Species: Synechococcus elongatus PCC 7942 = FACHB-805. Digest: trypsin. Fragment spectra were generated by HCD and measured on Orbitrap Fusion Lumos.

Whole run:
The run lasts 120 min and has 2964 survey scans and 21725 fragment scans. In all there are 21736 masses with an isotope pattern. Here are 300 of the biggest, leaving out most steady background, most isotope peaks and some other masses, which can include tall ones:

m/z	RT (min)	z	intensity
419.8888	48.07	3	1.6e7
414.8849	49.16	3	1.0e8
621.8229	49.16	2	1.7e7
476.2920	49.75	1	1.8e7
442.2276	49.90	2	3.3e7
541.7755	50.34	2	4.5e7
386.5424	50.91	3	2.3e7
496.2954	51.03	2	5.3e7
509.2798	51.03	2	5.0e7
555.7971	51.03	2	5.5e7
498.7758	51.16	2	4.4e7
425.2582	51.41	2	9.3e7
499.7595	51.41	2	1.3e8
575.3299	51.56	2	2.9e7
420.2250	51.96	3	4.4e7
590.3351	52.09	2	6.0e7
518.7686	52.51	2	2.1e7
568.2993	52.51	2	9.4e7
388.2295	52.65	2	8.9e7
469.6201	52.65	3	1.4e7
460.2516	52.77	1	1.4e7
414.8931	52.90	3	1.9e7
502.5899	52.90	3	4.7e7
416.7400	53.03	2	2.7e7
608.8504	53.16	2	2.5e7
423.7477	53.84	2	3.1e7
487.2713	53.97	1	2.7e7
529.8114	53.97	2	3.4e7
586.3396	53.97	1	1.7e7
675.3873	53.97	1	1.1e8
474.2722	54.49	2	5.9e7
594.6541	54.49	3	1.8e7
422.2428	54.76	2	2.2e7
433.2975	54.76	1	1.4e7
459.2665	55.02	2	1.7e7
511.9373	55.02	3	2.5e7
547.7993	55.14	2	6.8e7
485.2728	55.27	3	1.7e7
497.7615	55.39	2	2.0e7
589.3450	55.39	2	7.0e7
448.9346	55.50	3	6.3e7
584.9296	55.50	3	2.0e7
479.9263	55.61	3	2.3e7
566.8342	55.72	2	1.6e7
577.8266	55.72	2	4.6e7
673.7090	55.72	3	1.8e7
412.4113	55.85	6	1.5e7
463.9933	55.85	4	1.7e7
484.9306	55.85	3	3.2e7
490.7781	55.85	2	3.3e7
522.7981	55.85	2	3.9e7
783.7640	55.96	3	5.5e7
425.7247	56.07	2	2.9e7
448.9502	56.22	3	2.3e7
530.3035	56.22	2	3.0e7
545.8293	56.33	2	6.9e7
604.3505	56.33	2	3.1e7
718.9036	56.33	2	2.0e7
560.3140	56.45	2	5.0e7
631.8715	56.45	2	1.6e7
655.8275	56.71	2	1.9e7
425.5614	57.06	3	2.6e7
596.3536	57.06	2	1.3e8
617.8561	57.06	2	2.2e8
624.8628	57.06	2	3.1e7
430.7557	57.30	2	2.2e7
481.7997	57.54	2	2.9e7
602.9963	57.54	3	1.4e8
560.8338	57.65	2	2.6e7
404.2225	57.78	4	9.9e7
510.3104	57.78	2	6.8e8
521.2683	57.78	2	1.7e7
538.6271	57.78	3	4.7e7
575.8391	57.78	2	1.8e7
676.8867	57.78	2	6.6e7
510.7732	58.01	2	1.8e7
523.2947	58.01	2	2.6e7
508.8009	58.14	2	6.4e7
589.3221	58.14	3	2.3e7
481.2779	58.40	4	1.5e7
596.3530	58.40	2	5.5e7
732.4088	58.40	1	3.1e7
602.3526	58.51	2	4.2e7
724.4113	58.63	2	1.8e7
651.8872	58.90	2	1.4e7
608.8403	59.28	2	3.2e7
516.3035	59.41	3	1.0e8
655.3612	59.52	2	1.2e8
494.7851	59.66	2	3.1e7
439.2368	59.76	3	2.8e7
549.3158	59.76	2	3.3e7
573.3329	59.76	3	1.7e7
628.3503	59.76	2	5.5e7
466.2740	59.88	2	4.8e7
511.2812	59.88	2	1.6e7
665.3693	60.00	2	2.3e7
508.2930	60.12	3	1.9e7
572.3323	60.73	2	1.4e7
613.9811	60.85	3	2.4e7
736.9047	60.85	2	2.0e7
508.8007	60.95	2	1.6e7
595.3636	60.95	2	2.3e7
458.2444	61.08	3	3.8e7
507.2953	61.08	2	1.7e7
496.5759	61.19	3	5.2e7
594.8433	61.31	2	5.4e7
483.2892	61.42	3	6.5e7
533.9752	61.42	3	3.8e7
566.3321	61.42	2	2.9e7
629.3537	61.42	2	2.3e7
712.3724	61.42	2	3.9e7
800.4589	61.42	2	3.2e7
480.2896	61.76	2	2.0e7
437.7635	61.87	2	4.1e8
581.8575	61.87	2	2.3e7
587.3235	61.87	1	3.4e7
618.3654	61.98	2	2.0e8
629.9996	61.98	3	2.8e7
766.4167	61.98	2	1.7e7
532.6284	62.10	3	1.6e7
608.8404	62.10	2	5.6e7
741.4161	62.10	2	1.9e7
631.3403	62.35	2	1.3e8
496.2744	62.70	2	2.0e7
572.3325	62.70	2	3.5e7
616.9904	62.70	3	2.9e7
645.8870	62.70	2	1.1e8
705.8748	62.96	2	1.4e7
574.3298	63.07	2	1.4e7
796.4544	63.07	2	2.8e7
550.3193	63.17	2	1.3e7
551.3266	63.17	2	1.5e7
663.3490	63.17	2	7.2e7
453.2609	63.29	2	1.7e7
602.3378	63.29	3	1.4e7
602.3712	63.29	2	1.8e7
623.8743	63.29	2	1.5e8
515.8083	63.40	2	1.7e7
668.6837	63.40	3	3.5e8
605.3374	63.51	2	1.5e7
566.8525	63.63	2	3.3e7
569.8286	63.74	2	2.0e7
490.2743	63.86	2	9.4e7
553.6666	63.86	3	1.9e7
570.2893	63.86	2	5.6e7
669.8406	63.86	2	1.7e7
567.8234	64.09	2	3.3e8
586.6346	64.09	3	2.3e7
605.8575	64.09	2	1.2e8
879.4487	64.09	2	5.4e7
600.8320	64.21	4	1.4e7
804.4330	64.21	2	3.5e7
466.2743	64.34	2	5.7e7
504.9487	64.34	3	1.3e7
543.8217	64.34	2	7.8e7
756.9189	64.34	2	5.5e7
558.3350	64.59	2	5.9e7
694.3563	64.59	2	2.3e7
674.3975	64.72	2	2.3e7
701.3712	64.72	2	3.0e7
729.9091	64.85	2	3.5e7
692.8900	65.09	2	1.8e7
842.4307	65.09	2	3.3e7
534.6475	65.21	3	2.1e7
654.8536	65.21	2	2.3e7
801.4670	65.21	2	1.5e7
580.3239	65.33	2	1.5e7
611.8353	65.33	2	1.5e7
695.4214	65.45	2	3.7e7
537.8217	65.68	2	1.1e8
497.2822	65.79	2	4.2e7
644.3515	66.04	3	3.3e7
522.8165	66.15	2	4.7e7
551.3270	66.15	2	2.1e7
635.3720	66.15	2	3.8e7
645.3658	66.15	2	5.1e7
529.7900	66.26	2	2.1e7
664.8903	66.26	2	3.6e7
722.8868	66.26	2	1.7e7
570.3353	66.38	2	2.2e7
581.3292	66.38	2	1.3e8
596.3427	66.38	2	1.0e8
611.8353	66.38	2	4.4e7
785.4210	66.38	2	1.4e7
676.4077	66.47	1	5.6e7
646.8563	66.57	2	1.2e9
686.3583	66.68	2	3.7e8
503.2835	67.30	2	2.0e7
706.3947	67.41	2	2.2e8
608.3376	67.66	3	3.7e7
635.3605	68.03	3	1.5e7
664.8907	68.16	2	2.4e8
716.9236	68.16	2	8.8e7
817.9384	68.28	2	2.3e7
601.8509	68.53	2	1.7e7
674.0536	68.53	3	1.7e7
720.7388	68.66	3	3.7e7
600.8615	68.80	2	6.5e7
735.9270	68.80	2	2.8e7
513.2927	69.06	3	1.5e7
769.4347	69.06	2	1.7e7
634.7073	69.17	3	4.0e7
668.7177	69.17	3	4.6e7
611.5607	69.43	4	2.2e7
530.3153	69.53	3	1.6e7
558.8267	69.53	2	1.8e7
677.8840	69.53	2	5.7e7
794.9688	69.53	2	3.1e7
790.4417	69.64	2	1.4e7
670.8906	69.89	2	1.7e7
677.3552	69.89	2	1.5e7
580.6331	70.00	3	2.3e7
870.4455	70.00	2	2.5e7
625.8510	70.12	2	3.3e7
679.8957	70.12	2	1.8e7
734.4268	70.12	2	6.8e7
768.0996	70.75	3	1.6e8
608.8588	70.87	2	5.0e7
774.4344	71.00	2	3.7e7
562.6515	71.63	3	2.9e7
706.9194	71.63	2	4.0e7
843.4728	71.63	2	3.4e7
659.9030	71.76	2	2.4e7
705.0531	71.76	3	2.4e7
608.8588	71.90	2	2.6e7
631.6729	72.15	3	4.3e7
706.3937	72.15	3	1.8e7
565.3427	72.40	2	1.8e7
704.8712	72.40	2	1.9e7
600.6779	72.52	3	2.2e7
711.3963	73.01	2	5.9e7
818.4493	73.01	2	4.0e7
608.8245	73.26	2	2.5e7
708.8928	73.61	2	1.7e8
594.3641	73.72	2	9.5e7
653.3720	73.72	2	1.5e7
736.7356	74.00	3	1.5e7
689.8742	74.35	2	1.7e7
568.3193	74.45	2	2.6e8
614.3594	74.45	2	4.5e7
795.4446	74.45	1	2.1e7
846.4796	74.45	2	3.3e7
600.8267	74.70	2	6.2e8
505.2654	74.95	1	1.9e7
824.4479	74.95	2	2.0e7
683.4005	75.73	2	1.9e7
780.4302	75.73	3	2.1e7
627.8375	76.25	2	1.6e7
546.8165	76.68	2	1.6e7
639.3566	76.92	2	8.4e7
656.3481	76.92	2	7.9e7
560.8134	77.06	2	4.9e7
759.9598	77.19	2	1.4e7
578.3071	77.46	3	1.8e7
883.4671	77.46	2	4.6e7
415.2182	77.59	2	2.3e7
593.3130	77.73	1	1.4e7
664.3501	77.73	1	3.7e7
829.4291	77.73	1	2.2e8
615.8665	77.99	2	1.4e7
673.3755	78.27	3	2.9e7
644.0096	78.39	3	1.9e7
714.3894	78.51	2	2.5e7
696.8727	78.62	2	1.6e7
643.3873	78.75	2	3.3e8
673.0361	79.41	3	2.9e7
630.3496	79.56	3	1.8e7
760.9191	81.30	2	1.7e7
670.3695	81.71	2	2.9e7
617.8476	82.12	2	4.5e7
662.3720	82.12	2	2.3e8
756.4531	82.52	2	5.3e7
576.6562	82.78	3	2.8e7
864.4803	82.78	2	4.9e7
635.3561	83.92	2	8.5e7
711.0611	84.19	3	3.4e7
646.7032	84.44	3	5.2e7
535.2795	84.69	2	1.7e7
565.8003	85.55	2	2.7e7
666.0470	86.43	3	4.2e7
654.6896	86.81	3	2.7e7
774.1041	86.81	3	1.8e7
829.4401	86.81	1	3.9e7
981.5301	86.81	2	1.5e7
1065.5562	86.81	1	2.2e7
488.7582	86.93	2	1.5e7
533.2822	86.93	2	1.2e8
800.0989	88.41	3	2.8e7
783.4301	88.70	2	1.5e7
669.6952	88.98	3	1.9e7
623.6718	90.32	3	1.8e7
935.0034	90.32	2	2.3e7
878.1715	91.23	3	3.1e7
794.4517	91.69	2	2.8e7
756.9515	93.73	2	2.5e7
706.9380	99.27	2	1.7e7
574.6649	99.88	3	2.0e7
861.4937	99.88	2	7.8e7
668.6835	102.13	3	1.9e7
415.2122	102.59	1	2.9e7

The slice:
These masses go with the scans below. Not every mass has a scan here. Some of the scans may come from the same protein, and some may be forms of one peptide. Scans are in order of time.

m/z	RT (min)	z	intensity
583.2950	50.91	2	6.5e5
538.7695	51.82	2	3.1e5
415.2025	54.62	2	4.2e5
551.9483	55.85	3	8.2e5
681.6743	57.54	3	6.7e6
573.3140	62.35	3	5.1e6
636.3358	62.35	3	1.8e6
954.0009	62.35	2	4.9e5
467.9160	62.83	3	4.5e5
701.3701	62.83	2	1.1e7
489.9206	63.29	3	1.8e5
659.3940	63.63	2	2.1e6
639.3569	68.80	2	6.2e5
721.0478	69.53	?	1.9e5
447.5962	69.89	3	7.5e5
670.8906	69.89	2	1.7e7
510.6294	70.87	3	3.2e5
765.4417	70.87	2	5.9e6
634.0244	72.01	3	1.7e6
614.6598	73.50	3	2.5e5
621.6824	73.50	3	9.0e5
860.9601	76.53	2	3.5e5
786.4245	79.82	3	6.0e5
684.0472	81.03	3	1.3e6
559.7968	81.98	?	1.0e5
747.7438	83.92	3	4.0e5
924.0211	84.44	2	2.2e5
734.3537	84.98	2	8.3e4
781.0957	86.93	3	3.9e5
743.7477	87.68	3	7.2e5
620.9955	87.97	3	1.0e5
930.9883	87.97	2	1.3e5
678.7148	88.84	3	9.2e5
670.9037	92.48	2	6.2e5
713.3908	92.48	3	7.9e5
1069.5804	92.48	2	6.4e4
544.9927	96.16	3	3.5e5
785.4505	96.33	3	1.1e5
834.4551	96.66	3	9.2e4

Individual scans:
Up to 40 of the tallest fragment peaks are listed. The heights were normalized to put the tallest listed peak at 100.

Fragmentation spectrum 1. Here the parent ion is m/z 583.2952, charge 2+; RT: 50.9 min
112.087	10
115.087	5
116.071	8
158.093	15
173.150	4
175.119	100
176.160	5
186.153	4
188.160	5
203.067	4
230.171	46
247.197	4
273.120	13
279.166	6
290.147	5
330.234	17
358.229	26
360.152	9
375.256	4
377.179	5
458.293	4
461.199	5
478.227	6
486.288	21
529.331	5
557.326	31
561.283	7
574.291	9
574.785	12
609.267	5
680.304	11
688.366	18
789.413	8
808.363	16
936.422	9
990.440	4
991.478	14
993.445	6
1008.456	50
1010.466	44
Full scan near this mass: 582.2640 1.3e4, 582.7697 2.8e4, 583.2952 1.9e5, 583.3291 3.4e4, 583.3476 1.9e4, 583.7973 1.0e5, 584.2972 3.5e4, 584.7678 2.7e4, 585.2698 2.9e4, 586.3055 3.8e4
Candidate: [+229.1629]-QQAMTSDR [confident, 99%]
Marked peaks:
112.087 imm(R-NH3)
158.093 y1-NH3
175.119 y1
203.067 internal-SD
230.171 tag ion
273.120 y2-NH3
290.147 y2
330.234 a1
358.229 b1
360.152 y3-NH3
377.179 y3
458.293 a2
461.199 y4-NH3
478.227 y4
486.288 b2
529.331 a3
557.326 b3
574.291 precursor-H2O++
574.785 precursor-NH3++
609.267 y5
680.304 y6
688.366 b4
789.413 b5
808.363 y7
991.478 b7

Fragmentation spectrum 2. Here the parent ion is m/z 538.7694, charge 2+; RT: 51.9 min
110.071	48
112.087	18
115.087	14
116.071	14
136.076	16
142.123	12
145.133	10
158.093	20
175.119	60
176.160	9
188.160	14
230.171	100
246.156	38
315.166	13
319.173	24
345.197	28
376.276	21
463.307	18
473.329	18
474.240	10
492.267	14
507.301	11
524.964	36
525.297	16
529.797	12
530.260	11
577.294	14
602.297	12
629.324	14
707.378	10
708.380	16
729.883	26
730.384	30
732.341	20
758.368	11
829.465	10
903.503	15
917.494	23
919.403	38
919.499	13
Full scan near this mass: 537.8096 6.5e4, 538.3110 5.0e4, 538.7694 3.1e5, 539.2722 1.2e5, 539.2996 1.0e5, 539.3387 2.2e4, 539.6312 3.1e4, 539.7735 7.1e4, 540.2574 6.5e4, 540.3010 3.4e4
Candidate: [+229.1629]-DFHESGR [confident, 99%]
Marked peaks:
110.071 imm(H)
112.087 imm(R-NH3)
158.093 y1-NH3
175.119 y1
230.171 tag ion
319.173 y3
345.197 b1
492.267 b2
530.260 precursor-NH3++
629.324 b3
730.384 a4
732.341 y6
758.368 b4

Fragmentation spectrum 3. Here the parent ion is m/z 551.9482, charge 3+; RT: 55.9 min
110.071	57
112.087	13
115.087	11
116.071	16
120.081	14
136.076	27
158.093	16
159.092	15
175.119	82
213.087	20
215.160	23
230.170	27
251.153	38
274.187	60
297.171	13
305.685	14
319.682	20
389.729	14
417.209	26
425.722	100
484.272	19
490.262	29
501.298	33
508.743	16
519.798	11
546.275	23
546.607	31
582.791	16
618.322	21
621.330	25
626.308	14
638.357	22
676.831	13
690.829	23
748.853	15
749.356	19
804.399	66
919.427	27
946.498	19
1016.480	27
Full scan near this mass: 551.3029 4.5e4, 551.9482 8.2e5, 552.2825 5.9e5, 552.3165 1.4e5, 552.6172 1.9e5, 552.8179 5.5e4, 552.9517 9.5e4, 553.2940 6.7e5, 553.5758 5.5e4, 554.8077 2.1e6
Candidate: [+229.1629]-RDHPDWQSEVR [confident, 99%]
Marked peaks:
110.071 imm(H)
112.087 imm(R-NH3)
158.093 y1-NH3
159.092 imm(W)
175.119 y1
213.087 internal-PD
230.170 tag ion
251.153 b2++
274.187 y2
319.682 b3++
417.209 b5-NH3++
425.722 b5++
484.272 b2-NH3
490.262 y4
501.298 b2
508.743 y8++
546.275 precursor-NH3+++
546.607 precursor-NH3+++ 13C
582.791 b7++
618.322 y5
621.330 b3-NH3
626.308 b8++
638.357 b3
690.829 b9++
804.399 y6
919.427 y7
1016.480 y8

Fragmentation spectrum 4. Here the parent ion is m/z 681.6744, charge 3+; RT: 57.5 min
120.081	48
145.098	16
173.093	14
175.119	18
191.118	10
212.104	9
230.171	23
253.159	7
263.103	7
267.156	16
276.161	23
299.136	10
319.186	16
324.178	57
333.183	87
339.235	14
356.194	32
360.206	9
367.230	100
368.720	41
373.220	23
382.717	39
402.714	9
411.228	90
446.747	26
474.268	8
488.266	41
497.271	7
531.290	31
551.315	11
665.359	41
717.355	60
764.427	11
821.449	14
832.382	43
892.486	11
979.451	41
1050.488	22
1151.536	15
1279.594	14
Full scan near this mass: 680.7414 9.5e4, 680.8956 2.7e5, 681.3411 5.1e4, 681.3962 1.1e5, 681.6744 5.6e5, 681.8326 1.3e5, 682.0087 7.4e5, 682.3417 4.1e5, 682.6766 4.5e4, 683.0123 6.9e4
Candidate: [+229.1629]-HPSNVGATAFDGEGTPTR [confident, 99%]
Marked peaks:
120.081 imm(F)
145.098 internal-AT-CO
173.093 internal-AT
175.119 y1
230.171 tag ion
263.103 internal-FD
267.156 b3-H2O++
299.136 internal-PSN
324.178 b4-H2O++
333.183 b4++
339.235 a1
356.194 y3-NH3
367.230 b1
373.220 y3
382.717 b5++
402.714 b6-NH3++
411.228 b6++
446.747 b7++
474.268 y4
488.266 b8-H2O++
497.271 b8++
531.290 y5
551.315 b3
665.359 b4
717.355 y7
764.427 b5
821.449 b6
832.382 y8
892.486 b7
979.451 y9
1050.488 y10
1151.536 y11
1279.594 y13

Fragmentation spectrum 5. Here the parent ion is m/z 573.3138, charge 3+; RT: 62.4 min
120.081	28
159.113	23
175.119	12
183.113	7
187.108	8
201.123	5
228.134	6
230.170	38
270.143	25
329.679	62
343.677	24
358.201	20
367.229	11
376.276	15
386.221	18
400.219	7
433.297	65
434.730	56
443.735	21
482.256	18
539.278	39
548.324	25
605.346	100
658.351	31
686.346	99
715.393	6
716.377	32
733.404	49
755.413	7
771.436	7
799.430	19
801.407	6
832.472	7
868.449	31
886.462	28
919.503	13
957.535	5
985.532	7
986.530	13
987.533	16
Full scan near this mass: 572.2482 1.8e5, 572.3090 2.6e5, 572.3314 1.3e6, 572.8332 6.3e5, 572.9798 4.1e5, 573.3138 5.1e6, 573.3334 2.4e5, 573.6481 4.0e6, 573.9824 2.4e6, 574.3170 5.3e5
Candidate: [+229.1629]-HDGFISVQGDGK[+229.1629] [confident, 99%]
Marked peaks:
120.081 imm(F)
159.113 internal-SV-CO
183.113 internal-IS-H2O
187.108 internal-SV
201.123 internal-IS
228.134 internal-VQ
230.170 tag ion
270.143 b3++
343.677 b4++
358.201 y5-H2O++
367.229 b1
376.276 y1
400.219 b5++
433.297 y2
434.730 b6-H2O++
443.735 b6++
482.256 b2
539.278 b3
548.324 y3
605.346 y4
658.351 a4
686.346 b4
715.393 y5-H2O
716.377 y5-NH3
733.404 y5
771.436 a5
799.430 b5
832.472 y6
868.449 b6-H2O
886.462 b6
919.503 y7
957.535 a7
985.532 b7

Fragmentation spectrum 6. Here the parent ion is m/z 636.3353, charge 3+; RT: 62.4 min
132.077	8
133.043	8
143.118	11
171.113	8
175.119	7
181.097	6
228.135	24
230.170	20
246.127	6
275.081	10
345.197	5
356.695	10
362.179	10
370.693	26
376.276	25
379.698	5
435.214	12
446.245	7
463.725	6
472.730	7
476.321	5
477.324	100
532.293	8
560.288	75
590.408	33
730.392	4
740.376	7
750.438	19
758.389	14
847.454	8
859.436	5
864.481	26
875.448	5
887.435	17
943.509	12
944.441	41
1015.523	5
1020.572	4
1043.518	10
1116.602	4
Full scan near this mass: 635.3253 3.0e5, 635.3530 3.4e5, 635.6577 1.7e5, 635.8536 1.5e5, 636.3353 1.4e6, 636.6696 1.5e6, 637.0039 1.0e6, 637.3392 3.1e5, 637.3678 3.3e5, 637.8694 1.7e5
Candidate: [+229.1629]-DTNPTEGVNC[+57.0215]ITK[+229.1629] [confident, 99%]
Marked peaks:
133.043 imm(C(cam))
230.170 tag ion
275.081 internal-NC[+57.0215]
345.197 b1
376.276 y1
446.245 b2
477.324 y2
532.293 a3
560.288 b3
590.408 y3
730.392 a5
740.376 b5-H2O
750.438 y4
758.389 b5
847.454 y5-NH3
859.436 a6
864.481 y5
887.435 b6
1015.523 a8
1020.572 y7
1043.518 b8

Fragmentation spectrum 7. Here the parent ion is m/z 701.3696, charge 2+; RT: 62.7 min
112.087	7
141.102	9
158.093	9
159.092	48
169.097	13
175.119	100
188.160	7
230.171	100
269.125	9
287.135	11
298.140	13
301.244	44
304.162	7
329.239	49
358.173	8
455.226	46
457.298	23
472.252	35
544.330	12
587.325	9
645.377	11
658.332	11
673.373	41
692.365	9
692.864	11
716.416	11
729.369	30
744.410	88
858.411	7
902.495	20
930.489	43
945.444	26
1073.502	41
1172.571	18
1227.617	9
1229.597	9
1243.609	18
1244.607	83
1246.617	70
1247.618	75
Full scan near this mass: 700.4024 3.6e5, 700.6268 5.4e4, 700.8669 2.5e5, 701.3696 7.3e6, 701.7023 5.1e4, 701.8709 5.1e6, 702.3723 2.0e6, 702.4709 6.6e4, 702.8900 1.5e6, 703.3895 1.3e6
Candidate: [+229.1629]-VQSEAWPAER [confident, 99%]
Marked peaks:
112.087 imm(R-NH3)
141.102 internal-PA-CO
158.093 y1-NH3
159.092 imm(W)
169.097 internal-PA
175.119 y1
230.171 tag ion
287.135 y2-NH3
298.140 internal-PAE
301.244 a1
304.162 y2
329.239 b1
358.173 y3-NH3
455.226 y4-NH3
457.298 b2
472.252 y4
544.330 b3
645.377 a4
658.332 y5
673.373 b4
692.365 precursor-H2O++
692.864 precursor-NH3++
716.416 a5
729.369 y6
744.410 b5
858.411 y7
902.495 a6
930.489 b6
945.444 y8
1073.502 y9
1227.617 b9

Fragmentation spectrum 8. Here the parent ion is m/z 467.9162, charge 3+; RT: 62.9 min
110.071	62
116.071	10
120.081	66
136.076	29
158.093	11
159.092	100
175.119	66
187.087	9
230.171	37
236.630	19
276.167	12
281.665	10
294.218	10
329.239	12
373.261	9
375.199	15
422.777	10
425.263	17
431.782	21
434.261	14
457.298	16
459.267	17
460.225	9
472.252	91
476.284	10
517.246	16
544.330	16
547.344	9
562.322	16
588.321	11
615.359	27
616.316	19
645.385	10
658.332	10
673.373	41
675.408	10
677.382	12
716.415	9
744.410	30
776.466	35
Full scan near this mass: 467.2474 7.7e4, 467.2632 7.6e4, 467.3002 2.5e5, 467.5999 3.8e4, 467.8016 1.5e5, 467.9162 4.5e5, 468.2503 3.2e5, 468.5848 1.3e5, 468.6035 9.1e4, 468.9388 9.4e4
The same neutral mass as scan 7, in a different charge state and at about the same time. Shared peaks include that scan's b1, b2, b3, b4, b5, y1, y4 and y5.
Candidate: [+229.1629]-VQSEAWPAER [confident, 99%]
Marked peaks:
158.093 y1-NH3
159.092 imm(W)
175.119 y1
230.171 tag ion
236.630 y4++
329.239 b1
375.199 y3
457.298 b2
472.252 y4
544.330 b3
645.385 a4
658.332 y5
673.373 b4
716.415 a5
744.410 b5

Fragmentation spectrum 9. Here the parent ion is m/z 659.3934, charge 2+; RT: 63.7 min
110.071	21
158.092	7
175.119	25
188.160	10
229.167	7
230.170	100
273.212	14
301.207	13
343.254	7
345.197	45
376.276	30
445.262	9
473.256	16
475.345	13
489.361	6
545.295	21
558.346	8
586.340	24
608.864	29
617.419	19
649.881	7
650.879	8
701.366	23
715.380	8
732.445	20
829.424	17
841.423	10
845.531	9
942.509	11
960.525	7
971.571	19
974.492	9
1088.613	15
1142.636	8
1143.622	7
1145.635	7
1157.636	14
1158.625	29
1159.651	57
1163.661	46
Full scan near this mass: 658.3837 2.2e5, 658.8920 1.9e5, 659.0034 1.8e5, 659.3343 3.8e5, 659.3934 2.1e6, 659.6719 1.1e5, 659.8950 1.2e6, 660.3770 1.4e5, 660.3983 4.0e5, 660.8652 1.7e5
Candidate: [+229.1629]-DQIDQLK[+229.1629] [confident, 99%]
Marked peaks:
230.170 tag ion
345.197 b1
376.276 y1
445.262 a2
473.256 b2
489.361 y2
558.346 a3
586.340 b3
617.419 y3
650.879 precursor-NH3++
701.366 b4
732.445 y4
829.424 b5
845.531 y5
942.509 b6

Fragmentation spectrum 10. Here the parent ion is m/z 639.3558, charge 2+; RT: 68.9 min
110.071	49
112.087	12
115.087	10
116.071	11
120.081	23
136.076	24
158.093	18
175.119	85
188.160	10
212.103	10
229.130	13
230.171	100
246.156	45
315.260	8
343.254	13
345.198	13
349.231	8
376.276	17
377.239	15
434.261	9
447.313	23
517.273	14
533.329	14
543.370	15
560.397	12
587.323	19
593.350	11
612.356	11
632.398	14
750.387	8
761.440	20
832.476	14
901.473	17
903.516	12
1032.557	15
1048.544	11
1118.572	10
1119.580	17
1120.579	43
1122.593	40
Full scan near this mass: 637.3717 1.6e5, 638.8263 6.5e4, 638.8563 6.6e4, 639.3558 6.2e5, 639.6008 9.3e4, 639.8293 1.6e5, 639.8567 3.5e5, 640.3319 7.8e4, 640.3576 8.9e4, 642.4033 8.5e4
Candidate: [+229.1629]-FGVVEAAEAR [confident, 99%]
Marked peaks:
112.087 imm(R-NH3)
120.081 imm(F)
158.093 y1-NH3
175.119 y1
229.130 y2-NH3
230.171 tag ion
246.156 y2
377.239 b1
434.261 b2
517.273 y5
533.329 b3
632.398 b4
761.440 b5
832.476 b6
901.473 y9
903.516 b7
1032.557 b8

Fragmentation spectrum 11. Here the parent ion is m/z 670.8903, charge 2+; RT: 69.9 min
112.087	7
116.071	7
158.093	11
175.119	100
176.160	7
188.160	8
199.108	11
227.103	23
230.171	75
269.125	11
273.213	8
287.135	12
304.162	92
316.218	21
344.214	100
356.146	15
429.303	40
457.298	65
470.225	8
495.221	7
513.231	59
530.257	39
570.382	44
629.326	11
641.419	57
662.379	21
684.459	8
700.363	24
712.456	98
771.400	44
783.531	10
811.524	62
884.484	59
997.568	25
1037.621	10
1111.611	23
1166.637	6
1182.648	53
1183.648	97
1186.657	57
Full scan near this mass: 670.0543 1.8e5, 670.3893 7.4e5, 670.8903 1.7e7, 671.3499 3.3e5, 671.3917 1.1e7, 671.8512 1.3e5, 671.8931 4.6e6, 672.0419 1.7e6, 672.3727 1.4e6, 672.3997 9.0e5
Candidate: [+229.1629]-NILAAVPEER [confident, 99%]
Marked peaks:
112.087 imm(R-NH3)
158.093 y1-NH3
175.119 y1
199.108 internal-PE-CO
227.103 internal-PE
230.171 tag ion
287.135 y2-NH3
304.162 y2
316.218 a1
344.214 b1
356.146 internal-PEE
429.303 a2
457.298 b2
513.231 y4-NH3
530.257 y4
570.382 b3
629.326 y5
641.419 b4
662.379 precursor-NH3++
684.459 a5
700.363 y6
712.456 b5
771.400 y7
783.531 a6
811.524 b6
884.484 y8
997.568 y9
1037.621 b8

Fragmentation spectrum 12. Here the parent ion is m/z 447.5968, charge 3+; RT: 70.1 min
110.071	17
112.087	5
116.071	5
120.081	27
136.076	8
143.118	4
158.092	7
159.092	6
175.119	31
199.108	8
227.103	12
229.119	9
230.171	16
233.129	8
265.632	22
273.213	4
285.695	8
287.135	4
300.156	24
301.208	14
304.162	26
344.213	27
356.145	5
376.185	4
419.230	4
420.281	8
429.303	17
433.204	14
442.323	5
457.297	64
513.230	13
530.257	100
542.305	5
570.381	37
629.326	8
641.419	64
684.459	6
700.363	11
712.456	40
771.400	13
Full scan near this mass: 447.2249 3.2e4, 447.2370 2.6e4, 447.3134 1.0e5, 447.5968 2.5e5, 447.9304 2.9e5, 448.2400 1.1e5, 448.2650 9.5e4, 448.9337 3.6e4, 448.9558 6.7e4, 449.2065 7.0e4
The same neutral mass as scan 11, at another charge and at about the same time. The peaks in common include scan 11's b4, b5, y1, y2, y4, y5, y6 and y7.
Candidate: [+229.1629]-NILAAVPEER [confident, 99%]
Marked peaks:
112.087 imm(R-NH3)
158.092 y1-NH3
175.119 y1
199.108 internal-PE-CO
227.103 internal-PE
230.171 tag ion
265.632 y4++
287.135 y2-NH3
304.162 y2
344.213 b1
356.145 internal-PEE
429.303 a2
433.204 y3
457.297 b2
513.230 y4-NH3
530.257 y4
570.381 b3
629.326 y5
641.419 b4
684.459 a5
700.363 y6
712.456 b5
771.400 y7

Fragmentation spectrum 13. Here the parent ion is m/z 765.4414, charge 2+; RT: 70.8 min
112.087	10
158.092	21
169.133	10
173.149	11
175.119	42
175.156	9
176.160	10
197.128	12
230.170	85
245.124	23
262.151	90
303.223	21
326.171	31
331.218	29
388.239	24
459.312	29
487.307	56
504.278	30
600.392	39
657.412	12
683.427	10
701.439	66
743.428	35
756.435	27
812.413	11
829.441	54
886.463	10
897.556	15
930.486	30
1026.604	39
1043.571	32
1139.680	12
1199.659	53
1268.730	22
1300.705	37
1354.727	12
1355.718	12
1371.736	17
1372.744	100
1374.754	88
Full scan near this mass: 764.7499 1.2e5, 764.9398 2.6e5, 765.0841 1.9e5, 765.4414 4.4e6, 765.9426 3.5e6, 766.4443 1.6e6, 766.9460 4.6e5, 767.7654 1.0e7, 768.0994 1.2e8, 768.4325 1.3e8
Candidate: [+229.1629]-TGVLTPVELESR [confident, 99%]
Marked peaks:
112.087 imm(R-NH3)
158.092 y1-NH3
169.133 internal-PV-CO
175.119 y1
197.128 internal-PV
230.170 tag ion
245.124 y2-NH3
262.151 y2
303.223 a1
326.171 internal-PVE
331.218 b1
388.239 b2
459.312 a3
487.307 b3
504.278 y4
600.392 b4
683.427 b5-H2O
701.439 b5
756.435 precursor-H2O++
812.413 y7-NH3
829.441 y7
897.556 b7
930.486 y8
1026.604 b8
1043.571 y9
1139.680 b9
1199.659 y11
1268.730 b10

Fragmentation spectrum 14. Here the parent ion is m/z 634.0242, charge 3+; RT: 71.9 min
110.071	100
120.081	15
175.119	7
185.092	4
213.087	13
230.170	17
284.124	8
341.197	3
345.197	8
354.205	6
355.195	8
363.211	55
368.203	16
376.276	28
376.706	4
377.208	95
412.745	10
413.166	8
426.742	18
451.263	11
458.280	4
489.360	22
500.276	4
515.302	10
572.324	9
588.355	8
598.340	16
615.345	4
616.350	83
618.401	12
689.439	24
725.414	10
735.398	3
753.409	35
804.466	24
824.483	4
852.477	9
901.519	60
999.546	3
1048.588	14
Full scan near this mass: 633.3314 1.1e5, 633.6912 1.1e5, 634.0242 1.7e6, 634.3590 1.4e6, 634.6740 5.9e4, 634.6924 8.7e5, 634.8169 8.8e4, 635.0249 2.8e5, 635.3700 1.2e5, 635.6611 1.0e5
Candidate: [+229.1629]-DIGTHVFPDAELK[+229.1629] [confident, 99%]
Marked peaks:
110.071 imm(H)
120.081 imm(F)
185.092 internal-PD-CO
213.087 internal-PD
230.170 tag ion
284.124 internal-PDA
345.197 b1
368.203 b5-H2O++
376.276 y1
377.208 b5++
413.166 internal-PDAE
426.742 b6++
451.263 y6++
458.280 b2
489.360 y2
500.276 b7++
515.302 b3
588.355 a4
598.340 b4-H2O
616.350 b4
618.401 y3
689.439 y4
725.414 a5
735.398 b5-H2O
753.409 b5
804.466 y5
824.483 a6
852.477 b6
901.519 y6
999.546 b7
1048.588 y7

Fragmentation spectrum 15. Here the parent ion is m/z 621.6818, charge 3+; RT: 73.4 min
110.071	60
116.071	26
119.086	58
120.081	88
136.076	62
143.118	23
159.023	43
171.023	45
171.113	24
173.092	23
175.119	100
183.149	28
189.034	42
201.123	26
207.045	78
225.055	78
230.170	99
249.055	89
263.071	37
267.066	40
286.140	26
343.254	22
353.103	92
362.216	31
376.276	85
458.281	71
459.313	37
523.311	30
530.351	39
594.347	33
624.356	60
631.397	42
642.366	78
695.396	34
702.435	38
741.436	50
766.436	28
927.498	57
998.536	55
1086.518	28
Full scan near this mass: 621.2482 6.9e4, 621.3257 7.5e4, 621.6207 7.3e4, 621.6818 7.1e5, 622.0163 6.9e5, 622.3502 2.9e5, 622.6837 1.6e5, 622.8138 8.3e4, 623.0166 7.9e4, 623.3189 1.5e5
Candidate: [+229.1629]-LDPSVADAVATAM[+15.9949]K[+229.1629] [confident, 99%]
Marked peaks:
230.170 tag ion
286.140 internal-VAD
343.254 b1
376.276 y1
458.281 b2
459.313 y2-CH4SO
523.311 y2
530.351 y3-CH4SO
594.347 y3
624.356 b4-H2O
631.397 y4-CH4SO
642.366 b4
695.396 y4
702.435 y5-CH4SO
741.436 b5
766.436 y5
927.498 b7
998.536 b8

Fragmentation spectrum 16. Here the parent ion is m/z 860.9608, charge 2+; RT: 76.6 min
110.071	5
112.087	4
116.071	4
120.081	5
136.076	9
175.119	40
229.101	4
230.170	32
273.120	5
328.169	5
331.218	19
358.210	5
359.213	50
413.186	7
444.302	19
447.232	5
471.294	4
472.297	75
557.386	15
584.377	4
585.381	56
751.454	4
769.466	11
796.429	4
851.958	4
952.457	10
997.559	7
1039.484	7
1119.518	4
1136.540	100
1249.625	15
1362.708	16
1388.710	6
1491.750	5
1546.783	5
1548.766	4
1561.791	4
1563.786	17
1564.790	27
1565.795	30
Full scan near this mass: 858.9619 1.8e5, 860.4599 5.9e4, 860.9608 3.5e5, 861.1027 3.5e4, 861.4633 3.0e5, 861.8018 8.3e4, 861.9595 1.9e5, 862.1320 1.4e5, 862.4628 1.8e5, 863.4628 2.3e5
Candidate: [+229.1629]-ELIPSPMVATYDR [confident, 99%]
Marked peaks:
112.087 imm(R-NH3)
136.076 imm(Y)
175.119 y1
229.101 internal-PM
230.170 tag ion
273.120 y2-NH3
328.169 internal-PMV
331.218 a1
359.213 b1
413.186 internal-PSPM
444.302 a2
472.297 b2
557.386 a3
585.381 b3
751.454 b5-H2O
769.466 b5
851.958 precursor-H2O++
952.457 y8
997.559 b7
1039.484 y9
1119.518 y10-NH3
1136.540 y10
1249.625 y11
1362.708 y12

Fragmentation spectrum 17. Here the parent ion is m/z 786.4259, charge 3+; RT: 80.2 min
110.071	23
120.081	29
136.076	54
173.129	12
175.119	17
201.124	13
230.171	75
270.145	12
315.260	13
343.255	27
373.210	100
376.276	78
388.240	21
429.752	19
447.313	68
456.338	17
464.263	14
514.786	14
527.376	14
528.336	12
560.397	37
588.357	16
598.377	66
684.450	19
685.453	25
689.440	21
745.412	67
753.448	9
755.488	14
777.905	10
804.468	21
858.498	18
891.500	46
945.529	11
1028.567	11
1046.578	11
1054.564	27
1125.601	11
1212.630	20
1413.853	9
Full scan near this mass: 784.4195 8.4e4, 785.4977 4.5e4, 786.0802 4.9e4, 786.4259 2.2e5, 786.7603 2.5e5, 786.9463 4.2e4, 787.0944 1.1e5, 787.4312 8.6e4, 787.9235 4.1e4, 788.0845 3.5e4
Candidate: [+229.1629]-GTPLM[+15.9949]LSTVSAYSDELAK[+229.1629] [confident, 99%]
Marked peaks:
136.076 imm(Y)
173.129 internal-LS-CO
201.124 internal-LS
230.171 tag ion
376.276 y1
388.240 b2
447.313 y2
560.397 y3
598.377 b4
689.440 y4
745.412 b5
804.468 y5
858.498 b6
891.500 y6
945.529 b7
1028.567 b8-H2O
1046.578 b8
1054.564 y7
1125.601 y8
1212.630 y9

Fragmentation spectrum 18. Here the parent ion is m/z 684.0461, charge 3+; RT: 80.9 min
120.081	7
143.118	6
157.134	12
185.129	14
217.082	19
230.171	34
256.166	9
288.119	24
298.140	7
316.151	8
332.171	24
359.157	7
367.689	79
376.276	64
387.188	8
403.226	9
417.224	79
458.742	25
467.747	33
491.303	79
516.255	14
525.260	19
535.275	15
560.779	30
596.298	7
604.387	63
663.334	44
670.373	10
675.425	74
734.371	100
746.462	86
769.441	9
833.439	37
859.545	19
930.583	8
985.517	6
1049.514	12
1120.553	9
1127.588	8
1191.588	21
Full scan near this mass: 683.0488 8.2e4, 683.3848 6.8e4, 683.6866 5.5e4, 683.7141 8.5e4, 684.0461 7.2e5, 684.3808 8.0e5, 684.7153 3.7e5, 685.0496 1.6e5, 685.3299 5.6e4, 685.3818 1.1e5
Candidate: [+229.1629]-M[+15.9949]SAQAVTDAAIAAIDK[+229.1629] [confident, 99%]
Marked peaks:
157.134 internal-AI-CO
185.129 internal-AI
217.082 internal-TD
230.171 tag ion
256.166 internal-AAI
288.119 internal-TDA
298.140 internal-VTD-H2O
316.151 internal-VTD
359.157 internal-TDAA
376.276 y1
387.188 internal-AVTD
491.303 y2
535.275 b3
604.387 y3
663.334 b4
670.373 b5-CH4SO
675.425 y4
734.371 b5
746.462 y5
769.441 b6-CH4SO
833.439 b6
859.545 y6
930.583 y7
985.517 b8-CH4SO
1049.514 b8
1120.553 b9
1127.588 b10-CH4SO
1191.588 b10

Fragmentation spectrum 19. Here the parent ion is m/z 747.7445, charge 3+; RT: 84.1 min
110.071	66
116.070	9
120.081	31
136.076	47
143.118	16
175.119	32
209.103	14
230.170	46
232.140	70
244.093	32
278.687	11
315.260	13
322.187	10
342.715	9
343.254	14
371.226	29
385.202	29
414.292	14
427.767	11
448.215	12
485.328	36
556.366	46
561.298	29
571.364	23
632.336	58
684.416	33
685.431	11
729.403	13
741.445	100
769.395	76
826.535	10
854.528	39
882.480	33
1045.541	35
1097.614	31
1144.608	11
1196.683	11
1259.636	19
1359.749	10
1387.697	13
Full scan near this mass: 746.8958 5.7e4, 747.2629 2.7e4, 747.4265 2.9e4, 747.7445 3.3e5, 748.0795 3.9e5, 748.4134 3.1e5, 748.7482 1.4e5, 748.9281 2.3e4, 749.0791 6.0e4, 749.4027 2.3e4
Candidate: [+229.1629]-LAAAQGIQDVYIHAITDGR [confident, 99%]
Marked peaks:
110.071 imm(H)
136.076 imm(Y)
175.119 y1
209.103 internal-HA
230.170 tag ion
232.140 y2
244.093 internal-QD
315.260 a1
322.187 internal-IHA
343.254 b1
385.202 y7++
414.292 b2
448.215 y4
485.328 b3
556.366 b4
561.298 y5
632.336 y6
741.445 b6
769.395 y7
826.535 a7
854.528 b7
882.480 y8
1045.541 y9
1097.614 b9
1144.608 y10
1196.683 b10
1259.636 y11
1359.749 b11
1387.697 y12

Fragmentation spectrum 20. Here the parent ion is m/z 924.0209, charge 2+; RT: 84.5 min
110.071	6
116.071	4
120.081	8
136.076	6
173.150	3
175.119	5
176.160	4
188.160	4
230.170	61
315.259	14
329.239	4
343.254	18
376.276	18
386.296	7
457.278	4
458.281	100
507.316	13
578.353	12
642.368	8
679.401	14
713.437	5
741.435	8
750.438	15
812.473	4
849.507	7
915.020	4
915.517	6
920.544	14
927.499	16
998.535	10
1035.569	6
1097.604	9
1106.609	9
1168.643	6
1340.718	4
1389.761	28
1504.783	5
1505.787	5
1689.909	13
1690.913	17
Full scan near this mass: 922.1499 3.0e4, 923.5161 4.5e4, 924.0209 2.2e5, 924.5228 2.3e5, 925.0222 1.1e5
Relative to scan 15, this peptide measures about 16.00 Da lighter. The peaks in common include scan 15's b1, b2, b4, b5, b7, b8 and y1. Shifted by that mass: that scan's y2 to 507.316, y3 to 578.353, y4 to 679.401, y5 to 750.438.
Candidate: [+229.1629]-LDPSVADAVATAMK[+229.1629] [confident, 99%]
Marked peaks:
230.170 tag ion
315.259 a1
343.254 b1
376.276 y1
458.281 b2
507.316 y2
578.353 y3
642.368 b4
679.401 y4
713.437 a5
741.435 b5
750.438 y5
812.473 b6
849.507 y6
915.020 precursor-H2O++
915.517 precursor-H2O++ 13C
920.544 y7
927.499 b7
998.535 b8
1035.569 y8
1097.604 b9
1106.609 y9
1168.643 b10
1340.718 b12
1389.761 y12
1504.783 y13
1505.787 y13 13C

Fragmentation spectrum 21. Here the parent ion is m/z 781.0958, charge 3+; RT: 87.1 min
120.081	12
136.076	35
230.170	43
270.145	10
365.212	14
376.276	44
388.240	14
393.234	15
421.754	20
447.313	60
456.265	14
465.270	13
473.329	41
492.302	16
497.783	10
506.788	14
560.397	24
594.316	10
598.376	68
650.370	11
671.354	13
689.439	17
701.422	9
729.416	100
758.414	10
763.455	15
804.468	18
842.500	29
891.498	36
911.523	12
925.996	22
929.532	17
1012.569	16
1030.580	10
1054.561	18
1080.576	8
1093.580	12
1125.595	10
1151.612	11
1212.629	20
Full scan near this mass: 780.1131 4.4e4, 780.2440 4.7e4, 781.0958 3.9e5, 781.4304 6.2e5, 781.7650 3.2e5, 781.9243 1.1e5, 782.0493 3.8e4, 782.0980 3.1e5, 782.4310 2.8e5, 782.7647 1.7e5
Compared with scan 17, the neutral mass is about 15.99 Da lighter. Recurring here: that scan's y2, y3, y4, y5, y6, y7, y8 and y9. Moved by the same mass: that scan's b5 to 729.416, b6 to 842.500, b7 to 929.532, b8 to 1030.580.
Candidate: [+229.1629]-GTPLMLSTVSAYSDELAK[+229.1629] [confident, 99%]
Marked peaks:
136.076 imm(Y)
230.170 tag ion
376.276 y1
388.240 b2
447.313 y2
560.397 y3
598.376 b4
689.439 y4
701.422 a5
729.416 b5
804.468 y5
842.500 b6
891.498 y6
911.523 b7-H2O
929.532 b7
1012.569 b8-H2O
1030.580 b8
1054.561 y7
1125.595 y8
1212.629 y9

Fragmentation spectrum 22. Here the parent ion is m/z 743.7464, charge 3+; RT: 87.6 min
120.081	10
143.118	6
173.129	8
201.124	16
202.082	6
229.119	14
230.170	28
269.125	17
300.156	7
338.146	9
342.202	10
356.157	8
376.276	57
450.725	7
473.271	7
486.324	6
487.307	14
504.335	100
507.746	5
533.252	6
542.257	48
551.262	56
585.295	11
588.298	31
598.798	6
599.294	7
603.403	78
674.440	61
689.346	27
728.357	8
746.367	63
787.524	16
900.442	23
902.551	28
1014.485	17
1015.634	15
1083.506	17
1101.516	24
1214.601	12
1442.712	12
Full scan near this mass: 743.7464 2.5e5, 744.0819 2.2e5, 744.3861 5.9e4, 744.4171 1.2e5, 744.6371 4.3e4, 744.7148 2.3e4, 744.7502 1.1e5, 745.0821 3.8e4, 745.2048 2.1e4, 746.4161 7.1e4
Candidate: [+229.1629]-GWDTGPGNSLLDLAVQK[+229.1629] [confident, 99%]
Marked peaks:
173.129 internal-SL-CO
201.124 internal-SL
202.082 internal-NS
229.119 internal-LD
230.170 tag ion
269.125 internal-PGN
300.156 internal-DLA
342.202 internal-LLD
356.157 internal-PGNS
376.276 y1
473.271 b2
486.324 y2-H2O
487.307 y2-NH3
504.335 y2
588.298 b3
603.403 y3
674.440 y4
689.346 b4
728.357 b5-H2O
746.367 b5
787.524 y5
900.442 b7
902.551 y6
1014.485 b8
1015.634 y7
1083.506 b9-H2O
1101.516 b9
1214.601 b10
1442.712 b12

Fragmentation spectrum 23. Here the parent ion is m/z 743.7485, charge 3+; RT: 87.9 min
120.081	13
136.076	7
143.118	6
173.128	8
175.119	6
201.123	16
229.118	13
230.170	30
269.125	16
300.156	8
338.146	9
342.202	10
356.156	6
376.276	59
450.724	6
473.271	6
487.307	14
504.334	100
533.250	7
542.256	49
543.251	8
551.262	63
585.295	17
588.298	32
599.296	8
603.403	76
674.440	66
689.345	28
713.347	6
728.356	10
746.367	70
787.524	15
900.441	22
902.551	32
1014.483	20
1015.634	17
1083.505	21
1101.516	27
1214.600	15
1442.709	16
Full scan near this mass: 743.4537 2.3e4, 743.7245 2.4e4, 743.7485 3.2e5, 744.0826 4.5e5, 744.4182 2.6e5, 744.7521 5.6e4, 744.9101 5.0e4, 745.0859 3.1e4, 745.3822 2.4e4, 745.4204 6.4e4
The same precursor as scan 22 and at about the same time. Recurring here: that scan's b12, y1, y2, y3, y4, y5, y6 and y7.
Candidate: [+229.1629]-GWDTGPGNSLLDLAVQK[+229.1629] [confident, 99%]
Marked peaks:
173.128 internal-SL-CO
201.123 internal-SL
229.118 internal-LD
230.170 tag ion
269.125 internal-PGN
300.156 internal-DLA
342.202 internal-LLD
356.156 internal-PGNS
376.276 y1
473.271 b2
487.307 y2-NH3
504.334 y2
588.298 b3
603.403 y3
674.440 y4
689.345 b4
728.356 b5-H2O
746.367 b5
787.524 y5
900.441 b7
902.551 y6
1014.483 b8
1015.634 y7
1083.505 b9-H2O
1101.516 b9
1214.600 b10
1442.709 b12

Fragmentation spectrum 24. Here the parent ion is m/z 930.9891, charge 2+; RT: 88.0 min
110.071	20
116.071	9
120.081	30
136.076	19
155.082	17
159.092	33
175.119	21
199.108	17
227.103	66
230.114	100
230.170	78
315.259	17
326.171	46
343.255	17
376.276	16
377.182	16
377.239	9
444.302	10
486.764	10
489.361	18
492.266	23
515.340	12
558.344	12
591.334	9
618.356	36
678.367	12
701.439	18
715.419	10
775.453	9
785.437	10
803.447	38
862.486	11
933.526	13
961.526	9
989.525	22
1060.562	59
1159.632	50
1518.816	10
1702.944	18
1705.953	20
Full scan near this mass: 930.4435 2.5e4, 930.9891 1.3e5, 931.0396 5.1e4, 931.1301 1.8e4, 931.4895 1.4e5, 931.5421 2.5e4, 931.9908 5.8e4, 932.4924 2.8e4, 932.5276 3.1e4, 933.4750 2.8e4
Candidate: [+229.1629]-SLQSGTWAVPEVFPGG [fairly confident, 90%]
Marked peaks:
120.081 imm(F)
159.092 imm(W)
230.114 y3
230.170 tag ion
326.171 internal-VPE
377.182 y4
558.344 b3
775.453 a6
785.437 b6-H2O
803.447 b6
961.526 a7
989.525 b7
1060.562 b8
1159.632 b9

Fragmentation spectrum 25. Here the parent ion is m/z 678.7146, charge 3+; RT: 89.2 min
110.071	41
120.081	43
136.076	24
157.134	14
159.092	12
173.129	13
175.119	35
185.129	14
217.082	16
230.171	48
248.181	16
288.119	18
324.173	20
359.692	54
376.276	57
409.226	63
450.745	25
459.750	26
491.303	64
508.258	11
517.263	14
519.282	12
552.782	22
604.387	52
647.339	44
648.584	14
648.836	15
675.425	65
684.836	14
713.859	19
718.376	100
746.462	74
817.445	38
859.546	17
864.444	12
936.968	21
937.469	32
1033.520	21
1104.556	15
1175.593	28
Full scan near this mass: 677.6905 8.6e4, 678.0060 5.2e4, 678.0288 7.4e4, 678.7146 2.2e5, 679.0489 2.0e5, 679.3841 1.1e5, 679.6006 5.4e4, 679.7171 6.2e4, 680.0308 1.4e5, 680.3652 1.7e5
Compared with scan 18, the neutral mass is about 15.99 Da lighter. Recurring here: that scan's y1, y2, y3, y4, y5 and y6. Shifted by that mass: that scan's b3 to 519.282, b4 to 647.339, b5 to 718.376, b6 to 817.445, b8 to 1033.520.
Candidate: [+229.1629]-MSAQAVTDAAIAAIDK[+229.1629] [confident, 99%]
Marked peaks:
157.134 internal-AI-CO
185.129 internal-AI
217.082 internal-TD
230.171 tag ion
288.119 internal-TDA
376.276 y1
491.303 y2
519.282 b3
604.387 y3
647.339 b4
675.425 y4
718.376 b5
746.462 y5
817.445 b6
859.546 y6
1033.520 b8
1104.556 b9
1175.593 b10

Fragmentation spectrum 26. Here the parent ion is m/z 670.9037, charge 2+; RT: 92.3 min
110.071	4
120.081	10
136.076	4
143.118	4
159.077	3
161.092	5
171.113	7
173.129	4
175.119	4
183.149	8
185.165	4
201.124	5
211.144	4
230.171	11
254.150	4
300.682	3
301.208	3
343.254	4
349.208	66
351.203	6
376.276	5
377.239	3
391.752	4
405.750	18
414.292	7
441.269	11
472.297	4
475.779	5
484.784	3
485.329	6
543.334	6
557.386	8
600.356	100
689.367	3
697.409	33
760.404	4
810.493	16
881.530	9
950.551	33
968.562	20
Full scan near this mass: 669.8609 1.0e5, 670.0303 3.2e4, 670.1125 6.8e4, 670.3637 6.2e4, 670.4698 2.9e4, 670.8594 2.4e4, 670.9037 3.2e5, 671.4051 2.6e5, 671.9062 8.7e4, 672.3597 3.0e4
Candidate: [+229.1629]-AIADPLASLVAA [confident, 99%]
Marked peaks:
143.118 internal-VA-CO
159.077 internal-AS
161.092 y2
171.113 internal-VA
173.129 internal-SL-CO
183.149 internal-PL-CO
201.124 internal-SL
211.144 internal-PL
230.171 tag ion
301.208 b1
414.292 b2
485.329 b3
600.356 b4
697.409 b5
810.493 b6
881.530 b7
950.551 b8-H2O
968.562 b8

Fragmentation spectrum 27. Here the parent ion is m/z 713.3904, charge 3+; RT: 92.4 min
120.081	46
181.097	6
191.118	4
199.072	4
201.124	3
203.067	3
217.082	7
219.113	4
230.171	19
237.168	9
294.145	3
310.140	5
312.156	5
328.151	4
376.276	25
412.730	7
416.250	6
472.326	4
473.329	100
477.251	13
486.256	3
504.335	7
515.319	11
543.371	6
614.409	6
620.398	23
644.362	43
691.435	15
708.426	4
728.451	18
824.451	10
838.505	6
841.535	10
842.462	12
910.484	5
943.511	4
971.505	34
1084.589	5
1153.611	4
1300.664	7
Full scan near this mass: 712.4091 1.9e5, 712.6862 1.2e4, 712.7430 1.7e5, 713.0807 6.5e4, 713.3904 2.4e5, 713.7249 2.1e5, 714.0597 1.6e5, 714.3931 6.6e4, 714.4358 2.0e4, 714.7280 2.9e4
Candidate: [+229.1629]-WVEPTELSEFAFPK[+229.1629] [confident, 99%]
Marked peaks:
120.081 imm(F)
191.118 internal-FA-CO
199.072 internal-SE-H2O
201.124 internal-LS
217.082 internal-SE
219.113 internal-FA
230.171 tag ion
237.168 y2++
310.140 internal-EPT-H2O
328.151 internal-EPT
376.276 y1
416.250 b1
473.329 y2
515.319 b2
620.398 y3
644.362 b3
691.435 y4
824.451 b5-H2O
838.505 y5
842.462 b5
943.511 a6
971.505 b6
1084.589 b7
1153.611 b8-H2O
1300.664 b9

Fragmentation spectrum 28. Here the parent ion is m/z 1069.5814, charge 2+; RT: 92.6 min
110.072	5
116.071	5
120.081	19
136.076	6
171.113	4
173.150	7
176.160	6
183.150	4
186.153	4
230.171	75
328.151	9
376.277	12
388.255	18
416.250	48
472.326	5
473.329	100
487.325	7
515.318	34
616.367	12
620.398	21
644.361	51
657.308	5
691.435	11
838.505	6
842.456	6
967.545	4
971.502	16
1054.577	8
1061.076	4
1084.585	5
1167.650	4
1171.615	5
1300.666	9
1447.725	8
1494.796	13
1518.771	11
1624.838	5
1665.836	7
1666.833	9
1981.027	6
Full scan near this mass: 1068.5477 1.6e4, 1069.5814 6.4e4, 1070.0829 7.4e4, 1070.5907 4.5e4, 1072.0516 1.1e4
Same neutral mass as scan 27, in a different charge state and at about the same time. The peaks in common include that scan's b6, b7, b9, y1, y2, y3, y4 and y5.
Candidate: [+229.1629]-WVEPTELSEFAFPK[+229.1629] [confident, 99%]
Marked peaks:
120.081 imm(F)
230.171 tag ion
328.151 internal-EPT
376.277 y1
388.255 a1
416.250 b1
473.329 y2
487.325 a2
515.318 b2
616.367 a3
620.398 y3
644.361 b3
657.308 internal-PTELSE
691.435 y4
838.505 y5
842.456 b5
967.545 y6
971.502 b6
1054.577 y7
1061.076 precursor-NH3++
1084.585 b7
1167.650 y8
1171.615 b8
1300.666 b9
1447.725 b10
1494.796 y11
1518.771 b11
1665.836 b12
1666.833 b12 13C

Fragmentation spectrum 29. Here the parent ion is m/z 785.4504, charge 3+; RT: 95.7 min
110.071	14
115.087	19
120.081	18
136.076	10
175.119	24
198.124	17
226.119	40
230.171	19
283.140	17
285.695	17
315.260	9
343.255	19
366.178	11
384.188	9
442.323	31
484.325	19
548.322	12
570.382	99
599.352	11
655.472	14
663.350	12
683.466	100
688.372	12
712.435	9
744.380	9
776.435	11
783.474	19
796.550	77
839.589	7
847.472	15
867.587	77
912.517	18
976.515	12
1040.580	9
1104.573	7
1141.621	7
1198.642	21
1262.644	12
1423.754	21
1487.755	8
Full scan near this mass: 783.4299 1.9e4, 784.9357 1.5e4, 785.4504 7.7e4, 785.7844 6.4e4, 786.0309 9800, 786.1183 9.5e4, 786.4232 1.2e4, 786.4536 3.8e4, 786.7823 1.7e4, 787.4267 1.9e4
Candidate: [+229.1629]-LVQILAPQGTQEAIDM[+15.9949]ILR [confident, 99%]
Marked peaks:
175.119 y1
198.124 internal-PQ-CO
226.119 internal-PQ
230.171 tag ion
283.140 internal-PQG
315.260 a1
343.255 b1
384.188 internal-PQGT
442.323 b2
484.325 y4-CH4SO
548.322 y4
570.382 b3
599.352 y5-CH4SO
655.472 a4
663.350 y5
683.466 b4
712.435 y6-CH4SO
744.380 y13++
776.435 y6
783.474 y7-CH4SO
796.550 b5
839.589 a6
847.472 y7
867.587 b6
912.517 y8-CH4SO
976.515 y8
1040.580 y9-CH4SO
1104.573 y9
1141.621 y10-CH4SO
1198.642 y11-CH4SO
1262.644 y11
1423.754 y13-CH4SO
1487.755 y13

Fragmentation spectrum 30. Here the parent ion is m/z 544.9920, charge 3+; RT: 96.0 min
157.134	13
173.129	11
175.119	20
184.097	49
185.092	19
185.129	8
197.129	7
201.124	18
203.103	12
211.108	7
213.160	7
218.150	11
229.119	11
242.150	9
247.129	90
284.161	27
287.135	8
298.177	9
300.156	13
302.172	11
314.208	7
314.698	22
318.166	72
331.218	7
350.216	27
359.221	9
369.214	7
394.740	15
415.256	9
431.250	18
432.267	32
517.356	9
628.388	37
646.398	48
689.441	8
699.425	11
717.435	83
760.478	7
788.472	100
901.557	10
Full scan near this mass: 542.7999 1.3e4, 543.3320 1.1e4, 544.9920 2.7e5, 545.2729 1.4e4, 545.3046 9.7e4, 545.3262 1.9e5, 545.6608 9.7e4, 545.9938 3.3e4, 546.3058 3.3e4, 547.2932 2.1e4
Candidate: not identified

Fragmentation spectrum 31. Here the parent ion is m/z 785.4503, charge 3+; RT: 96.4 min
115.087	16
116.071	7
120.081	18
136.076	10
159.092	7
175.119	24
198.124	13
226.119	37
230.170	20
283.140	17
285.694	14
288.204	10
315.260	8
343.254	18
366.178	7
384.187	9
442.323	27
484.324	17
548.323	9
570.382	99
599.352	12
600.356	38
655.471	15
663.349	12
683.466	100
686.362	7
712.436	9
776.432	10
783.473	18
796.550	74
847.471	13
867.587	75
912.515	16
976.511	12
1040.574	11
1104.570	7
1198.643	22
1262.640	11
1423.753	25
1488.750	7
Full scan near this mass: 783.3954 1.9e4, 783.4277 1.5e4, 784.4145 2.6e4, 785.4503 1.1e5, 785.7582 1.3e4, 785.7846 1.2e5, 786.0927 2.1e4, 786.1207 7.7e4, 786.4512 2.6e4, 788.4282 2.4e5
Same precursor as scan 29. Recurring here: that scan's y1, y4, y5, y6, y7, y8, y9 and y11.
Candidate: [+229.1629]-LVQILAPQGTQEAIDM[+15.9949]ILR [confident, 99%]
Marked peaks:
175.119 y1
198.124 internal-PQ-CO
226.119 internal-PQ
230.170 tag ion
283.140 internal-PQG
288.204 y2
315.260 a1
343.254 b1
384.187 internal-PQGT
442.323 b2
484.324 y4-CH4SO
548.323 y4
570.382 b3
599.352 y5-CH4SO
655.471 a4
663.349 y5
683.466 b4
712.436 y6-CH4SO
776.432 y6
783.473 y7-CH4SO
796.550 b5
847.471 y7
867.587 b6
912.515 y8-CH4SO
976.511 y8
1040.574 y9-CH4SO
1104.570 y9
1198.643 y11-CH4SO
1262.640 y11
1423.753 y13-CH4SO

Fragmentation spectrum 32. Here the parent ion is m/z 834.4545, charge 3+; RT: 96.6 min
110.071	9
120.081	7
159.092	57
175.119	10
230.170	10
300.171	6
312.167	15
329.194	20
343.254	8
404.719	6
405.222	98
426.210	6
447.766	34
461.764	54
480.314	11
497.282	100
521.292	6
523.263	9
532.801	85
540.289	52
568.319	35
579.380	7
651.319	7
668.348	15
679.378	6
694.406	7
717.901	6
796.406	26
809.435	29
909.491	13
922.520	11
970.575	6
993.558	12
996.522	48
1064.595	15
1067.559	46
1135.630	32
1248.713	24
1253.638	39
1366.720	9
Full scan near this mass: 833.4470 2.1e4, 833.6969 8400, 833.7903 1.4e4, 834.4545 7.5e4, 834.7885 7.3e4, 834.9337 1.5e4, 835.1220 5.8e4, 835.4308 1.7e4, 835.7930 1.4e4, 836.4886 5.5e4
Candidate: [+229.1629]-IHVDDIAAALWASLQQPNPGR [confident, 99%]
Marked peaks:
110.071 imm(H)
159.092 imm(W)
175.119 y1
230.170 tag ion
300.171 internal-LW
312.167 y3-NH3
329.194 y3
343.254 b1
405.222 b5++
426.210 y4-NH3
461.764 b6++
480.314 b2
497.282 b7++
523.263 y5-NH3
532.801 b8++
540.289 y5
568.319 b9++
579.380 b3
651.319 y6-NH3
668.348 y6
694.406 b4
717.901 b11++
796.406 y7
809.435 b5
909.491 y8
922.520 b6
993.558 b7
996.522 y9
1064.595 b8
1067.559 y10
1135.630 b9
1248.713 b10
1253.638 y11
1366.720 y12

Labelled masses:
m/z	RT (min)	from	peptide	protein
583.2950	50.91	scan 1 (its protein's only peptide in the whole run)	[+229.1629]-QQAMTSDR	HAD family hydrolase (Q31QL0) (rests on one peptide)
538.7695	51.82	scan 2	[+229.1629]-DFHESGR	ATPase (Q31RV6)
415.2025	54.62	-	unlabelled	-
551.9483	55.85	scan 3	[+229.1629]-RDHPDWQSEVR	anmK
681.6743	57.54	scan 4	[+229.1629]-HPSNVGATAFDGEGTPTR	Modulator of DNA gyrase (Q31NQ0)
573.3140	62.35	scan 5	[+229.1629]-HDGFISVQGDGK[+229.1629]	Glutamate-ammonia ligase, glutamine synthetase type III (Q31RW8)
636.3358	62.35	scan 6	[+229.1629]-DTNPTEGVNC[+57.0215]ITK[+229.1629]	gpmI
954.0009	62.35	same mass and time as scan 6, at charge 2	[+229.1629]-DTNPTEGVNC[+57.0215]ITK[+229.1629]	gpmI
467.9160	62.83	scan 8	[+229.1629]-VQSEAWPAER	comB
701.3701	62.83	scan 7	[+229.1629]-VQSEAWPAER	comB
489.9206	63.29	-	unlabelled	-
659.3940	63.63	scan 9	[+229.1629]-DQIDQLK[+229.1629]	DUF3084 domain-containing protein (Q31S09)
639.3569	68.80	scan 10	[+229.1629]-FGVVEAAEAR	Modulator of DNA gyrase (Q31NQ0)
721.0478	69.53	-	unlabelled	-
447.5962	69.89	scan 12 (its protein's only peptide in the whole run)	[+229.1629]-NILAAVPEER	peptidylprolyl isomerase (Q54759) (rests on one peptide)
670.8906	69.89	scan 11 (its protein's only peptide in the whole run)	[+229.1629]-NILAAVPEER	peptidylprolyl isomerase (Q54759) (rests on one peptide)
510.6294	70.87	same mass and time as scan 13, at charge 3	[+229.1629]-TGVLTPVELESR	Glutamate-ammonia ligase, glutamine synthetase type III (Q31RW8)
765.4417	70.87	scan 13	[+229.1629]-TGVLTPVELESR	Glutamate-ammonia ligase, glutamine synthetase type III (Q31RW8)
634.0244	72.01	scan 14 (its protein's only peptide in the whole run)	[+229.1629]-DIGTHVFPDAELK[+229.1629]	panC/cmk (rests on one peptide)
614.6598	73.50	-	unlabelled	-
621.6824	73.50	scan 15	[+229.1629]-LDPSVADAVATAM[+15.9949]K[+229.1629]	Glutamate-ammonia ligase, glutamine synthetase type III (Q31RW8)
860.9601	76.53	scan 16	[+229.1629]-ELIPSPMVATYDR	gpmI
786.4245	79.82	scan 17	[+229.1629]-GTPLM[+15.9949]LSTVSAYSDELAK[+229.1629]	ATPase (Q31RV6)
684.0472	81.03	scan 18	[+229.1629]-M[+15.9949]SAQAVTDAAIAAIDK[+229.1629]	gpmI
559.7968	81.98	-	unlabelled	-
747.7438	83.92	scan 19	[+229.1629]-LAAAQGIQDVYIHAITDGR	gpmI
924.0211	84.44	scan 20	[+229.1629]-LDPSVADAVATAMK[+229.1629]	Glutamate-ammonia ligase, glutamine synthetase type III (Q31RW8)
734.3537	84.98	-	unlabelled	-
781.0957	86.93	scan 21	[+229.1629]-GTPLMLSTVSAYSDELAK[+229.1629]	ATPase (Q31RV6)
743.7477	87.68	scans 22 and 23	[+229.1629]-GWDTGPGNSLLDLAVQK[+229.1629]	anmK
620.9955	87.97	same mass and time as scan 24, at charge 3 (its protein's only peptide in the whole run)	[+229.1629]-SLQSGTWAVPEVFPGG	Dihydroorotate dehydrogenase catalytic domain-containing protein (Q31KK4) (rests on one peptide)
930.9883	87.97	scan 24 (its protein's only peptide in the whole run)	[+229.1629]-SLQSGTWAVPEVFPGG	Dihydroorotate dehydrogenase catalytic domain-containing protein (Q31KK4) (rests on one peptide)
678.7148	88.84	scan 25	[+229.1629]-MSAQAVTDAAIAAIDK[+229.1629]	gpmI
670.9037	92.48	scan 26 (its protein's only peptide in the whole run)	[+229.1629]-AIADPLASLVAA	DUF2488 family protein (Q31PK1) (rests on one peptide)
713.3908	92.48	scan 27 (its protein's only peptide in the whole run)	[+229.1629]-WVEPTELSEFAFPK[+229.1629]	Adenine DNA glycosylase (Q31QG4) (rests on one peptide)
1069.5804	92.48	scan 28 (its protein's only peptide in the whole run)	[+229.1629]-WVEPTELSEFAFPK[+229.1629]	Adenine DNA glycosylase (Q31QG4) (rests on one peptide)
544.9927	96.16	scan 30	unlabelled	-
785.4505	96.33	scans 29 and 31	[+229.1629]-LVQILAPQGTQEAIDM[+15.9949]ILR	DUF3084 domain-containing protein (Q31S09)
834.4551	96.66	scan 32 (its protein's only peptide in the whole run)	[+229.1629]-IHVDDIAAALWASLQQPNPGR	NAD-dependent epimerase/dehydratase domain-containing protein (Q31RR5) (rests on one peptide)

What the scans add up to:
- Scans 2, 17 and 21: 2 peptides of ATPase (Synpcc7942_0181, Q31RV6). These scans cover residues 82-88 and 211-228 of its 457 residues.
- Scans 3, 22 and 23: 2 peptides of Anhydro-N-acetylmuramic acid kinase (anmK, Q31P96). These scans cover residues 179-206 of its 378 residues.
- Scans 4 and 10: 2 peptides of Modulator of DNA gyrase (Synpcc7942_1289, Q31NQ0). These scans cover residues 285-302 and 345-354 of its 446 residues.
- Scans 5, 13, 15 and 20: 3 peptides of Glutamate-ammonia ligase, glutamine synthetase type III (Synpcc7942_0169, Q31RW8). These scans cover residues 64-77, 103-114 and 581-592 of its 723 residues.
- Scans 6, 16, 18, 19 and 25: 4 peptides of 2,3-bisphosphoglycerate-independent phosphoglycerate mutase (gpmI, Q31R18). These scans cover residues 138-169, 353-365 and 369-384 of its 532 residues.
- Scans 9, 29 and 31: 2 peptides of DUF3084 domain-containing protein (Synpcc7942_0128, Q31S09). These scans cover residues 174-180 and 238-256 of its 432 residues.